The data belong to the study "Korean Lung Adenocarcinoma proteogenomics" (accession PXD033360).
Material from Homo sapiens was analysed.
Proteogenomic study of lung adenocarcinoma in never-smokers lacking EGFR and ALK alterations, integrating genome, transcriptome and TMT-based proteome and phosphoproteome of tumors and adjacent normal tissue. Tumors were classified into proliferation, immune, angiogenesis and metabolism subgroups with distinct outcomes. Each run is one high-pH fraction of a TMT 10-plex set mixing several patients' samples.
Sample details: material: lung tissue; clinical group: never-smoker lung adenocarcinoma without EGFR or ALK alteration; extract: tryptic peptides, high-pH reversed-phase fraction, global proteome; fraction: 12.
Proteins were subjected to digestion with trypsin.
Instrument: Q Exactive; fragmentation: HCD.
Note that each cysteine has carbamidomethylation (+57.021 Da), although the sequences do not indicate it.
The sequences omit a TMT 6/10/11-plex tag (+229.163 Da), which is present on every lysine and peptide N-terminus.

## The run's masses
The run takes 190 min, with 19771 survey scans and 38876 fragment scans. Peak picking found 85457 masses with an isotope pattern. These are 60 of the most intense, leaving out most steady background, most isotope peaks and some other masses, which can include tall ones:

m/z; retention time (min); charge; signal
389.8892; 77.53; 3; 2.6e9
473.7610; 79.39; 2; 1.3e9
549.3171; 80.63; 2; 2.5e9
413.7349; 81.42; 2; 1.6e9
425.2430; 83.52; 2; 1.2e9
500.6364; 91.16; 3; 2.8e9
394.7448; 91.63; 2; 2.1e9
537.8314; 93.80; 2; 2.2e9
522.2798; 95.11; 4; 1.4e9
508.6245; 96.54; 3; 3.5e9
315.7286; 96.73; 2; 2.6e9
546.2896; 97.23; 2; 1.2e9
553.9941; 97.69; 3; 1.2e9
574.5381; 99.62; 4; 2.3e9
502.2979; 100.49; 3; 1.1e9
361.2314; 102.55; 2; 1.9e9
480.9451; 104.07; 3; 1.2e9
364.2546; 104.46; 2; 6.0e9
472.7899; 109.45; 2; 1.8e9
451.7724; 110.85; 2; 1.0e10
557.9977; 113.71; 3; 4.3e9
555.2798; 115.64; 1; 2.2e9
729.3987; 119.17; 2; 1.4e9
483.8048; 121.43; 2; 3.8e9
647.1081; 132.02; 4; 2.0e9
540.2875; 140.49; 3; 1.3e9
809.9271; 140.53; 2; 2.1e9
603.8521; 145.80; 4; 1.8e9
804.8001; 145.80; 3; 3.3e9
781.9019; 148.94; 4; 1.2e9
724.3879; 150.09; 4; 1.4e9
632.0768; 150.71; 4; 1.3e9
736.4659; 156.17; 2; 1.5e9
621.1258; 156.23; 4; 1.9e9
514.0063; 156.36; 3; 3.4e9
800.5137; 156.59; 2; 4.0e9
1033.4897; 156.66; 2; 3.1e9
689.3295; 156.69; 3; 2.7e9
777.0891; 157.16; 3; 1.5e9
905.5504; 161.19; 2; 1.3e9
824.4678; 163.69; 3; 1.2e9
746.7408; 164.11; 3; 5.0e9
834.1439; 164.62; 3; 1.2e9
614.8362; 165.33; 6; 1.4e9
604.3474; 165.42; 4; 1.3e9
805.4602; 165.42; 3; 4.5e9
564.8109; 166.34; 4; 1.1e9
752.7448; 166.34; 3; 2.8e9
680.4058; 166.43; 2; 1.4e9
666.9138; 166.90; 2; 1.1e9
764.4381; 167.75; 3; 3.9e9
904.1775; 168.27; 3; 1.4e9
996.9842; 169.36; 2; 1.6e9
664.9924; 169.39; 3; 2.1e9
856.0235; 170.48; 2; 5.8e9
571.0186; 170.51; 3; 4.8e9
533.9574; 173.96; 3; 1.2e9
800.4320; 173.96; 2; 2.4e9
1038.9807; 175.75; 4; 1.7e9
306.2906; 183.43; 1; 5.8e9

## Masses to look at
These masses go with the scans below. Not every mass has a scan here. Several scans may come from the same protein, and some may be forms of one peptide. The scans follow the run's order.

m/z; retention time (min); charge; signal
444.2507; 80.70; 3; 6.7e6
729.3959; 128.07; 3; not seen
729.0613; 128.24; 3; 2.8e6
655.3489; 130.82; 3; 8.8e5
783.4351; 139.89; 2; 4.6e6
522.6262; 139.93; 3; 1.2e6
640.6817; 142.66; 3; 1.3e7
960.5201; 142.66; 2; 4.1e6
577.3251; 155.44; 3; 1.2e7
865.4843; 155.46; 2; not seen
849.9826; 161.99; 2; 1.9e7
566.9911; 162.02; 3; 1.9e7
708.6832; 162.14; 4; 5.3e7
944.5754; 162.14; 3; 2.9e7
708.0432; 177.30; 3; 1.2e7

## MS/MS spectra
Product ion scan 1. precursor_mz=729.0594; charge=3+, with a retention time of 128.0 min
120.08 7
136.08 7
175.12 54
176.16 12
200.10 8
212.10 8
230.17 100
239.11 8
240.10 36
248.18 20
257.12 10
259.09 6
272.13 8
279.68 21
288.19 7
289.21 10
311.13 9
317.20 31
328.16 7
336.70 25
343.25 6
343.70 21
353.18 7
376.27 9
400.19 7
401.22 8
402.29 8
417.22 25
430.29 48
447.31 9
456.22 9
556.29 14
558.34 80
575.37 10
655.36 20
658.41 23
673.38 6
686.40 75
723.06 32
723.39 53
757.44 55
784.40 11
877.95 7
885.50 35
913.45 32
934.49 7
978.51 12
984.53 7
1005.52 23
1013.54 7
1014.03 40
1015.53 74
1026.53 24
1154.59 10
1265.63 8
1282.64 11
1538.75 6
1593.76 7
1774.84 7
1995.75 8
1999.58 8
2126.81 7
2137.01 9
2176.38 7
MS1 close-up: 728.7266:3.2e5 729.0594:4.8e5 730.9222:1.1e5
Sequence: SLQQAQQQLEEVRQNR via the M+1 peak
How sure: firm
Source protein: Differentially expressed in FDCP 6 homolog (DEF6, Q9H4E7)
Fragment assignments: {"y1": 175.12, "internal QA": 200.10, "tag ion": 230.17, "internal QQ": 257.12, "internal EE": 259.09, "y2-17": 272.13, "a1": 289.21, "b1": 317.20, "internal QQA": 328.16, "y5^2+": 336.70, "y3-17": 400.19, "y6^2+": 401.22, "a2": 402.29, "y3": 417.22, "b2": 430.29, "internal QQAQ": 456.22, "y4-17": 556.29, "b3": 558.34, "y5-17": 655.36, "a4": 658.41, "b4": 686.40, "parent-17^3+": 723.06, "parent-17^3+ isotope": 723.39, "b5": 757.44, "y6-17": 784.40, "y14^2+": 877.95, "b6": 885.50, "y7-17": 913.45, "y15^2+": 934.49, "b15^2+": 1005.52, "y8-17": 1026.53, "y9-17": 1154.59, "y10-17": 1282.64}

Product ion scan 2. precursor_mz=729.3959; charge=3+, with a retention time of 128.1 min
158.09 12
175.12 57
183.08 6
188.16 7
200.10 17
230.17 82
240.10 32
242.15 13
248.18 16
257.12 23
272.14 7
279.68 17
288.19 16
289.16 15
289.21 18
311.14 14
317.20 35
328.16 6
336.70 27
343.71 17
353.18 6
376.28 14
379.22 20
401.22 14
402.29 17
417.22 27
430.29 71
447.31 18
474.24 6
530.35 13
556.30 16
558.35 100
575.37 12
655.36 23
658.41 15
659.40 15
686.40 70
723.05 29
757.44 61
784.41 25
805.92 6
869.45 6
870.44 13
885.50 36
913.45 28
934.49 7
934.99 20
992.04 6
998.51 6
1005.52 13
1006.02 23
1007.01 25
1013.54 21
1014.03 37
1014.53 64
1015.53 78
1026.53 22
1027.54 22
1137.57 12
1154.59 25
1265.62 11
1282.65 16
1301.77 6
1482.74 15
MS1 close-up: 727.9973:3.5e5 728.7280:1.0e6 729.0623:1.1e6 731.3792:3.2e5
Sequence: SLQQAQQQLEEVRQNR via the M+2 peak
How sure: firm
Source protein: Differentially expressed in FDCP 6 homolog (DEF6, Q9H4E7)
Fragment assignments: {"y1-17": 158.09, "y1": 175.12, "internal QA": 200.10, "tag ion": 230.17, "internal LQ": 242.15, "internal QQ": 257.12, "y2-17": 272.14, "y2": 289.16, "a1": 289.21, "b1": 317.20, "internal QQA": 328.16, "y5^2+": 336.70, "y6^2+": 401.22, "a2": 402.29, "y3": 417.22, "b2": 430.29, "a3": 530.35, "y4-17": 556.30, "b3": 558.35, "y5-17": 655.36, "a4": 658.41, "b4": 686.40, "parent-17^3+": 723.05, "b5": 757.44, "y6-17": 784.41, "b6": 885.50, "y7-17": 913.45, "y15^2+": 934.49, "y15^2+ isotope": 934.99, "y8-17": 1026.53, "y8-17 isotope": 1027.54, "y9-17": 1154.59, "y10-17": 1282.65}

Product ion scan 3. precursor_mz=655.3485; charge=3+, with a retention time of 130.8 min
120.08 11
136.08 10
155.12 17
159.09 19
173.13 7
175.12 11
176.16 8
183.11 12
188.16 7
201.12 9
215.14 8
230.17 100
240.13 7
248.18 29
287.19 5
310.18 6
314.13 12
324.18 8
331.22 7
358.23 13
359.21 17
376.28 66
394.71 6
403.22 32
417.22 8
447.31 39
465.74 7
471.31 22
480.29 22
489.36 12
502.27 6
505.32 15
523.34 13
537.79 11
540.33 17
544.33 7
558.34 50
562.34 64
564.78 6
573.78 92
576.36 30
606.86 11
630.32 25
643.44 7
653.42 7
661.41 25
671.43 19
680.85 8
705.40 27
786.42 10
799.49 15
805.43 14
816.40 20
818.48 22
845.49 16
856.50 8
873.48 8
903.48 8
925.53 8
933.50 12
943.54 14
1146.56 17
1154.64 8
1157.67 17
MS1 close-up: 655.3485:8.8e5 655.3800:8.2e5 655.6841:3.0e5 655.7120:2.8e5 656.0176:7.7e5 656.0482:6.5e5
Sequence: RTCWPTDLEEAK
How sure: firm
Source protein: Exportin-5 (XPO5, Q9HAV4)
Fragment assignments: {"imm. W": 159.09, "tag ion": 230.17, "internal PTD": 314.13, "b3^2+": 324.18, "y1": 376.28, "b4^2+": 417.22, "y2": 447.31, "b5^2+": 465.74, "y3-18": 558.34, "b7-18^2+": 564.78, "b7^2+": 573.78, "y3": 576.36, "b8^2+": 630.32, "y4": 705.40, "b4-17": 816.40, "y5": 818.48, "y6": 933.50, "b7": 1146.56}

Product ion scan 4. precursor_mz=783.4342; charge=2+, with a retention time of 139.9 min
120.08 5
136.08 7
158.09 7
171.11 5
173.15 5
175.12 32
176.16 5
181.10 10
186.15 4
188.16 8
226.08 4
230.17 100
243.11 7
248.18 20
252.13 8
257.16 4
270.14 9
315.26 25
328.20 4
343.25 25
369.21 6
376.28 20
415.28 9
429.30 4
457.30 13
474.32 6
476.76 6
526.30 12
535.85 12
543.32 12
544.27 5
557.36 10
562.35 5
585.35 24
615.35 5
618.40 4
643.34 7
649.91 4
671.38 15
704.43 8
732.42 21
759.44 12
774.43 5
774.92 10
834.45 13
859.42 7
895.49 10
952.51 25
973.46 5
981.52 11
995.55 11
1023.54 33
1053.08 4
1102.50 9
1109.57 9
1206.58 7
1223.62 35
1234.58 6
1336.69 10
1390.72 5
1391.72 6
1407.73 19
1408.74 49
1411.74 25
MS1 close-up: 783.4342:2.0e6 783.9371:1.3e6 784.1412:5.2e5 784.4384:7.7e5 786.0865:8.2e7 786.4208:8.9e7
Sequence: INQFYGAPTAVR
How sure: firm
Source protein: Acetyl-coenzyme A synthetase 2-like, mitochondrial (ACSS1, Q9NUB1)
Fragment assignments: {"imm. F": 120.08, "imm. Y": 136.08, "y1-17": 158.09, "internal AV": 171.11, "y1": 175.12, "tag ion": 230.17, "internal NQ": 243.11, "internal APT-18": 252.13, "y2-17": 257.16, "internal APT": 270.14, "a1": 315.26, "y3-17": 328.20, "b1": 343.25, "internal PTAV": 369.21, "a2": 429.30, "b2": 457.30, "y5-17": 526.30, "y5": 543.32, "a3": 557.36, "b3": 585.35, "y7": 671.38, "a4": 704.43, "b4": 732.42, "parent-18^2+": 774.43, "parent-17^2+": 774.92, "y8": 834.45, "b5": 895.49, "b6": 952.51, "y9": 981.52, "a7": 995.55, "b7": 1023.54, "y10": 1109.57, "y11-17": 1206.58, "y11": 1223.62}

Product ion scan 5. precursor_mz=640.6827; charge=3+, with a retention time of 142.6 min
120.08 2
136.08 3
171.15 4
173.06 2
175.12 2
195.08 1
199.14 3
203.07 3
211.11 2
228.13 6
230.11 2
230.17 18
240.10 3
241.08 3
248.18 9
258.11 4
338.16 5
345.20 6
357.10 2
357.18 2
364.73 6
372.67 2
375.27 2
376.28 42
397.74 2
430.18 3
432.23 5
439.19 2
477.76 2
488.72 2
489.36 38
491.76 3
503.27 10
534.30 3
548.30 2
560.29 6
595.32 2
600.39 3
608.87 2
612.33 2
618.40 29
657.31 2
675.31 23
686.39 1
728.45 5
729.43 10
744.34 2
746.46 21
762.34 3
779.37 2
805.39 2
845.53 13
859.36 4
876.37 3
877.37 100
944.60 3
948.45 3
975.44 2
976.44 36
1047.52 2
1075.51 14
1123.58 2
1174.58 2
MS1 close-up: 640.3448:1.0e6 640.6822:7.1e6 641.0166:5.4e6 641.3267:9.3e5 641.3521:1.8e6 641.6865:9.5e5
Sequence: DSAGDSDVVVQELK
How sure: firm
Source protein: Acetyl-coenzyme A synthetase 2-like, mitochondrial (ACSS1, Q9NUB1)
Fragment assignments: {"internal VV-28": 171.15, "internal GD": 173.06, "internal VV": 199.14, "internal DS": 203.07, "internal VQ": 228.13, "internal QE-28": 230.11, "tag ion": 230.17, "internal QE-18": 240.10, "internal QE": 258.11, "b1": 345.20, "internal VQE": 357.18, "y4-18^2+": 364.73, "y1": 376.28, "b2": 432.23, "y2": 489.36, "b3": 503.27, "b4": 560.29, "y3-18": 600.39, "y3": 618.40, "b5-18": 657.31, "b5": 675.31, "y4-18": 728.45, "y4-17": 729.43, "b6-18": 744.34, "y4": 746.46, "b6": 762.34, "y5": 845.53, "b7-18": 859.36, "b7": 877.37, "y6": 944.60, "a8": 948.45, "b8": 976.44, "a9": 1047.52, "b9": 1075.51, "b10": 1174.58}

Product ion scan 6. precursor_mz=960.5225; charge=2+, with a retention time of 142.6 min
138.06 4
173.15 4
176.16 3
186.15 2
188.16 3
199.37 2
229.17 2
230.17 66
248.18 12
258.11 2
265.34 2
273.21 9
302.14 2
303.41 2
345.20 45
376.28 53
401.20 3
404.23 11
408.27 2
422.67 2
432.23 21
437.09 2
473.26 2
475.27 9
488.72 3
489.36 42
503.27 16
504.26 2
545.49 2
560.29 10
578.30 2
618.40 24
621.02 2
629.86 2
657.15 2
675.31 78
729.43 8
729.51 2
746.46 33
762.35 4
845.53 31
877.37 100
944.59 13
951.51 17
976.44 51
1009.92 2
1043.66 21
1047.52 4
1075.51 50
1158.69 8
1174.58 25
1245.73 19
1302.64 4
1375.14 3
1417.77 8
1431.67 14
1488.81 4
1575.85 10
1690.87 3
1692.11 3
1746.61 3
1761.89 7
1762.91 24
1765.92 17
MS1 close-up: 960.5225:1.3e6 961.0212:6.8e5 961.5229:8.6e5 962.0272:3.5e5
Same neutral mass as scan 5, at another charge and at about the same time. Recurring here: scan 5's b9, b10, y1, y2, y3, y4, y5 and y6.
Sequence: DSAGDSDVVVQELK
How sure: firm
Source protein: Acetyl-coenzyme A synthetase 2-like, mitochondrial (ACSS1, Q9NUB1)
Fragment assignments: {"tag ion": 230.17, "internal QE": 258.11, "internal SDV": 302.14, "b1": 345.20, "y1": 376.28, "internal SDVV": 401.20, "a2": 404.23, "b2": 432.23, "a3": 475.27, "y2": 489.36, "b3": 503.27, "b4": 560.29, "y3": 618.40, "b5": 675.31, "y4-17": 729.43, "y4": 746.46, "b6": 762.35, "y5": 845.53, "b7": 877.37, "y6": 944.59, "parent-18^2+": 951.51, "b8": 976.44, "y7": 1043.66, "a9": 1047.52, "b9": 1075.51, "y8": 1158.69, "b10": 1174.58, "y9": 1245.73, "b11": 1302.64, "y11": 1417.77, "b12": 1431.67, "y12": 1488.81, "y13": 1575.85}

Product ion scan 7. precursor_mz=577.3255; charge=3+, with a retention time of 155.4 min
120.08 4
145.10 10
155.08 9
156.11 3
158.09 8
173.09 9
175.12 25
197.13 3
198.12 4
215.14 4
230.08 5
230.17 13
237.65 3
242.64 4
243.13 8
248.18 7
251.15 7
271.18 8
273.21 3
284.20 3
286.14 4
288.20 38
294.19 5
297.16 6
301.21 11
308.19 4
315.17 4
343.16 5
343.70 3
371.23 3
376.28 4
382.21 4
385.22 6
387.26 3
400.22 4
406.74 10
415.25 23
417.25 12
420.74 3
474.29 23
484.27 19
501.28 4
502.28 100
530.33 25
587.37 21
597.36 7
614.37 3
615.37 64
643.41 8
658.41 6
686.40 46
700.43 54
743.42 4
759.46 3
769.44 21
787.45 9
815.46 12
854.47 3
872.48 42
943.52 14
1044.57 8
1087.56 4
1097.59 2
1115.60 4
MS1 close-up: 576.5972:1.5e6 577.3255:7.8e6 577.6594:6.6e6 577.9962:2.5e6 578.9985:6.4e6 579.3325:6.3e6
Sequence: ANSLATAGDGLIELR
How sure: firm
Source protein: Prohibitin 1 (PHB1, P35232)
Fragment assignments: {"internal AT-28": 145.10, "internal AT-18": 155.08, "y1-17": 158.09, "internal AT": 173.09, "y1": 175.12, "internal IE-28": 215.14, "internal GDG": 230.08, "tag ion": 230.17, "internal IE": 243.13, "y2-17": 271.18, "a1": 273.21, "internal GLI": 284.20, "internal DGL": 286.14, "y2": 288.20, "internal NSL-18": 297.16, "b1": 301.21, "internal NSL": 315.17, "internal GDGL": 343.16, "a2": 387.26, "y3-17": 400.22, "b2": 415.25, "y3": 417.25, "a3": 474.29, "b3-18": 484.27, "b3": 502.28, "y4": 530.33, "a4": 587.37, "b4-18": 597.36, "b4": 615.37, "y5": 643.41, "a5": 658.41, "b5": 686.40, "y6": 700.43, "a6": 759.46, "b6-18": 769.44, "b6": 787.45, "y7": 815.46, "y8-18": 854.47, "y8": 872.48, "y9": 943.52, "y10": 1044.57, "b10": 1087.56, "y11-18": 1097.59, "y11": 1115.60}

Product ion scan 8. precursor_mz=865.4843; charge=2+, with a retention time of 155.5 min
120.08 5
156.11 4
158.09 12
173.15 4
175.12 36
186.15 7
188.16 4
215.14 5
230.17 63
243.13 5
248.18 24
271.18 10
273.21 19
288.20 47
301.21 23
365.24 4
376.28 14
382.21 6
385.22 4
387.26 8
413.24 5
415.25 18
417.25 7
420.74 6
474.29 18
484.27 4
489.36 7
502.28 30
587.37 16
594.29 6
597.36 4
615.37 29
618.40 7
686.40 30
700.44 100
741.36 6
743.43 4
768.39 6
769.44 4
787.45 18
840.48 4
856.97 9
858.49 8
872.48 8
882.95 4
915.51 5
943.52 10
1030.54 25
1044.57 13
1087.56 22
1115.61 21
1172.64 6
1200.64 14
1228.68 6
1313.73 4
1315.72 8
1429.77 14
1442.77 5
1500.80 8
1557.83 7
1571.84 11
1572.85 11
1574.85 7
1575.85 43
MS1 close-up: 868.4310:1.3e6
The same neutral mass as scan 7, at another charge and at about the same time. Shared peaks include scan 7's y1, y2, y3, y6, y8, y9, y10 and y11.
Sequence: ANSLATAGDGLIELR
How sure: firm
Source protein: Prohibitin 1 (PHB1, P35232)
Fragment assignments: {"y1-17": 158.09, "y1": 175.12, "internal IE-28": 215.14, "tag ion": 230.17, "internal IE": 243.13, "y2-17": 271.18, "a1": 273.21, "y2": 288.20, "b1": 301.21, "a2": 387.26, "internal GLIE": 413.24, "b2": 415.25, "y3": 417.25, "a3": 474.29, "b3-18": 484.27, "b3": 502.28, "a4": 587.37, "b4-18": 597.36, "b4": 615.37, "b5": 686.40, "y6": 700.44, "b6-18": 769.44, "b6": 787.45, "b7-18": 840.48, "parent-17^2+": 856.97, "b7": 858.49, "y8": 872.48, "b8": 915.51, "y9": 943.52, "b9": 1030.54, "y10": 1044.57, "b10": 1087.56, "y11": 1115.61, "a11": 1172.64, "b11": 1200.64, "y12": 1228.68, "b12": 1313.73, "y13": 1315.72, "y14": 1429.77, "b13": 1442.77}

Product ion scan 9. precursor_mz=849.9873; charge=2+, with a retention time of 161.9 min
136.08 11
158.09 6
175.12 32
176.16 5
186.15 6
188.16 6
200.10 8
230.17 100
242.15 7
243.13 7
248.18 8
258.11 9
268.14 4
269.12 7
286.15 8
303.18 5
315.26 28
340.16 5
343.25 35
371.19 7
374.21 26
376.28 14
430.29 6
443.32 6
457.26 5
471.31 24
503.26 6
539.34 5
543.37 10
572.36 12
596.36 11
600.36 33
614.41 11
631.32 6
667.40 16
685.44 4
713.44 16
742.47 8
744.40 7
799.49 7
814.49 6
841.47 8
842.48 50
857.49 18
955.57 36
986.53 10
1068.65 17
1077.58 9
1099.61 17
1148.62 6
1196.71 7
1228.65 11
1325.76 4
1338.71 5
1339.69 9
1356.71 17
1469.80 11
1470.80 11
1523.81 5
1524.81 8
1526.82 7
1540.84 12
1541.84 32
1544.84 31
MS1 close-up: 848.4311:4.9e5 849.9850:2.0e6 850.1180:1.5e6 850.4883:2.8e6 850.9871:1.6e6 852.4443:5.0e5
Sequence: LQELELLQEAQR
How sure: good
Source protein: Differentially expressed in FDCP 6 homolog (DEF6, Q9H4E7)
Fragment assignments: {"y1-17": 158.09, "y1": 175.12, "internal AQ": 200.10, "tag ion": 230.17, "internal LQ": 242.15, "internal EL": 243.13, "internal QE": 258.11, "y2-17": 286.15, "y2": 303.18, "a1": 315.26, "b1": 343.25, "internal QEL": 371.19, "y3": 374.21, "a2": 443.32, "b2": 471.31, "y4": 503.26, "a3": 572.36, "b3": 600.36, "y5": 631.32, "a4": 685.44, "b4": 713.44, "y6": 744.40, "a5": 814.49, "parent-17^2+": 841.47, "b5": 842.48, "y7": 857.49, "b6": 955.57, "y8": 986.53, "b7": 1068.65, "y9": 1099.61, "b8": 1196.71, "y10": 1228.65, "b9": 1325.76, "y11-18": 1338.71, "y11-17": 1339.69, "y11": 1356.71}

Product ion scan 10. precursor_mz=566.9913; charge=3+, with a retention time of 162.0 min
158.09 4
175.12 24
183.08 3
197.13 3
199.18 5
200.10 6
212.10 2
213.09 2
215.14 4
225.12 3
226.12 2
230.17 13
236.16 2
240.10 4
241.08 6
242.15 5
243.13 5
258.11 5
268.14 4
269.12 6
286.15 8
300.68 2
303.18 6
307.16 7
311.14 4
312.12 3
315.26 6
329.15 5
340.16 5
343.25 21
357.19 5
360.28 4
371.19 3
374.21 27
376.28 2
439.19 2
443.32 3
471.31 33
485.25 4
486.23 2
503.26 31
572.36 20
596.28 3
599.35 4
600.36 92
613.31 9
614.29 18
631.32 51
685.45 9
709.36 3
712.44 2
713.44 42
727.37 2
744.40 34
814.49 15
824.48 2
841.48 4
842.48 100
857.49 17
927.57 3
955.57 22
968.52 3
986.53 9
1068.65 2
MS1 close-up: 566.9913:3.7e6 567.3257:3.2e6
The same neutral mass as scan 9, in a different charge state and at about the same time. The peaks in common include scan 9's y1, y2, y3, y4, y5, y6, y7 and y8.
Sequence: LQELELLQEAQR
How sure: firm
Source protein: Differentially expressed in FDCP 6 homolog (DEF6, Q9H4E7)
Fragment assignments: {"y1-17": 158.09, "y1": 175.12, "internal AQ": 200.10, "internal EL-28": 215.14, "internal EL-18": 225.12, "tag ion": 230.17, "internal QE-18": 240.10, "internal LQ": 242.15, "internal EL": 243.13, "internal QE": 258.11, "y2-17": 286.15, "y2": 303.18, "y5-18^2+": 307.16, "internal QEA-18": 311.14, "a1": 315.26, "internal QEA": 329.15, "b1": 343.25, "y3-17": 357.19, "internal QEL": 371.19, "y3": 374.21, "a2": 443.32, "b2": 471.31, "y4-18": 485.25, "y4-17": 486.23, "y4": 503.26, "a3": 572.36, "b3": 600.36, "y5-18": 613.31, "y5-17": 614.29, "y5": 631.32, "a4": 685.45, "b4": 713.44, "y6-17": 727.37, "y6": 744.40, "a5": 814.49, "b5-18": 824.48, "b5": 842.48, "y7": 857.49, "a6": 927.57, "b6": 955.57, "y8-18": 968.52, "y8": 986.53, "b7": 1068.65}

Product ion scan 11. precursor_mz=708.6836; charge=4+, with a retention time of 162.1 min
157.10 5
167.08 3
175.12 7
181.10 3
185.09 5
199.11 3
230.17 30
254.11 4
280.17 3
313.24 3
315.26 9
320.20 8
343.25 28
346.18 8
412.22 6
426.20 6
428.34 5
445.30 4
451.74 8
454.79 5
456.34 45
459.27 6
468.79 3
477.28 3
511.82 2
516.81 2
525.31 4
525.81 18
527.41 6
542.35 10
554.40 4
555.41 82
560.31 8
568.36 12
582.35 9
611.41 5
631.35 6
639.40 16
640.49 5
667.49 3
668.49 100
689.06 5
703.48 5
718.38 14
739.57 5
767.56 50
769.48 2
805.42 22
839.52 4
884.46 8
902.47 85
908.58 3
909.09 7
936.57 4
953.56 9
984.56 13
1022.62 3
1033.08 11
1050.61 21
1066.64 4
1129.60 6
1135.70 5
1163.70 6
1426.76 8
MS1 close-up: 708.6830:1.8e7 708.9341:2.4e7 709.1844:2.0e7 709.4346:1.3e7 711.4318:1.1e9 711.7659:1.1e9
Sequence: LIVLVPPSKPTVNIPSSATIGNR
How sure: firm
Source protein: Junctional adhesion molecule A (F11R, Q9Y624)
Fragment assignments: {"internal PS-28": 157.10, "internal PS-18": 167.08, "y1": 175.12, "internal PT-18": 181.10, "internal PS": 185.09, "internal PT": 199.11, "tag ion": 230.17, "a1": 315.26, "b1": 343.25, "y3": 346.18, "internal PTVN": 412.22, "a2": 428.34, "internal SK": 445.30, "y9^2+": 451.74, "b2": 456.34, "y4": 459.27, "internal PTVNI": 525.31, "a3": 527.41, "internal PSK": 542.35, "b3": 555.41, "y5": 560.31, "y6": 631.35, "internal PPSK": 639.40, "a4": 640.49, "b4": 668.49, "y18^3+": 689.06, "b9^2+": 703.48, "y7": 718.38, "a5": 739.57, "b5": 767.56, "y8": 805.42, "internal PSKPTV": 839.52, "y9-18": 884.46, "y9": 902.47, "b13^2+": 909.09, "y17^2+": 984.56, "y18^2+": 1033.08, "y11": 1129.60, "y14": 1426.76}

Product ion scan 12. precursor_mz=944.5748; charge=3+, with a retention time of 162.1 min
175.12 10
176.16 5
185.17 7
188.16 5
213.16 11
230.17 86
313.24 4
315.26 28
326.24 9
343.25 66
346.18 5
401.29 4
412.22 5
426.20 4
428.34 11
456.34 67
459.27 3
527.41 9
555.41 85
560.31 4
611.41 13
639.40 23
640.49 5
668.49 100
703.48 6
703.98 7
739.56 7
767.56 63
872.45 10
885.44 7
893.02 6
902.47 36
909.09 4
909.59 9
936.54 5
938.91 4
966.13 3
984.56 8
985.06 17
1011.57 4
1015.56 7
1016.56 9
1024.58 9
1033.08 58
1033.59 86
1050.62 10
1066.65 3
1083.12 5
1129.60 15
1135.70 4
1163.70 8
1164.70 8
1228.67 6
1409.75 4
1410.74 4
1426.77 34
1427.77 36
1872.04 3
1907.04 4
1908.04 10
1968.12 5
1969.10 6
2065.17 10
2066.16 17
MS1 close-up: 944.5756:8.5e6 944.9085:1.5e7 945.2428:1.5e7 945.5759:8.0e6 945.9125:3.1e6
Same neutral mass as scan 11, at another charge and at about the same time. The peaks in common include scan 11's y3, y4, y5, y9, y11, y14, y17^2+ and y18^2+.
Sequence: LIVLVPPSKPTVNIPSSATIGNR
How sure: firm
Source protein: Junctional adhesion molecule A (F11R, Q9Y624)
Fragment assignments: {"y1": 175.12, "internal IV-28": 185.17, "internal IV": 213.16, "tag ion": 230.17, "a1": 315.26, "internal IVL": 326.24, "b1": 343.25, "y3": 346.18, "internal PTVN": 412.22, "a2": 428.34, "b2": 456.34, "y4": 459.27, "a3": 527.41, "b3": 555.41, "y5": 560.31, "internal PPSK": 639.40, "a4": 640.49, "b4": 668.49, "b9^2+": 703.48, "b9^2+ isotope": 703.98, "a5": 739.56, "b5": 767.56, "y9-17": 885.44, "y9": 902.47, "b13^2+": 909.09, "parent-17^3+": 938.91, "y17^2+": 984.56, "y17^2+ isotope": 985.06, "y10": 1015.56, "y10 isotope": 1016.56, "y18-17^2+": 1024.58, "y18^2+": 1033.08, "y18^2+ isotope": 1033.59, "y11": 1129.60, "y12": 1228.67, "y14-17": 1409.75, "y14": 1426.77, "y14 isotope": 1427.77, "y17": 1968.12, "y18": 2065.17, "y18 isotope": 2066.16}

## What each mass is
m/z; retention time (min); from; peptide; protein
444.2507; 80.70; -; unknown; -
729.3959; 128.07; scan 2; SLQQAQQQLEEVRQNR via the M+2 peak; DEF6
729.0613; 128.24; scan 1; SLQQAQQQLEEVRQNR via the M+1 peak; DEF6
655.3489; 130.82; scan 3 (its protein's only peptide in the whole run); RTCWPTDLEEAK; XPO5 (rests on one peptide)
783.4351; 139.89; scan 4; INQFYGAPTAVR; ACSS1
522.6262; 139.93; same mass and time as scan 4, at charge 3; INQFYGAPTAVR; ACSS1
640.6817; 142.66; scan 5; DSAGDSDVVVQELK; ACSS1
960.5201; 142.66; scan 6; DSAGDSDVVVQELK; ACSS1
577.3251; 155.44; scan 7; ANSLATAGDGLIELR; PHB1
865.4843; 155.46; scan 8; ANSLATAGDGLIELR; PHB1
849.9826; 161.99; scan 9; LQELELLQEAQR; DEF6
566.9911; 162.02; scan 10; LQELELLQEAQR; DEF6
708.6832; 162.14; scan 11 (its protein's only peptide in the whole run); LIVLVPPSKPTVNIPSSATIGNR; F11R (rests on one peptide)
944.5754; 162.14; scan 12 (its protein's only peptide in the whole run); LIVLVPPSKPTVNIPSSATIGNR; F11R (rests on one peptide)
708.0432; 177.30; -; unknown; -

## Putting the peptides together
- Scans 1, 2, 9 and 10: 2 peptides of Differentially expressed in FDCP 6 homolog (DEF6, Q9H4E7). These scans cover residues 361-372 and 504-519 of its 631 residues.
- Scans 4, 5 and 6: 2 peptides of Acetyl-coenzyme A synthetase 2-like, mitochondrial (ACSS1, Q9NUB1). These scans cover residues 381-392 and 600-613 of its 689 residues.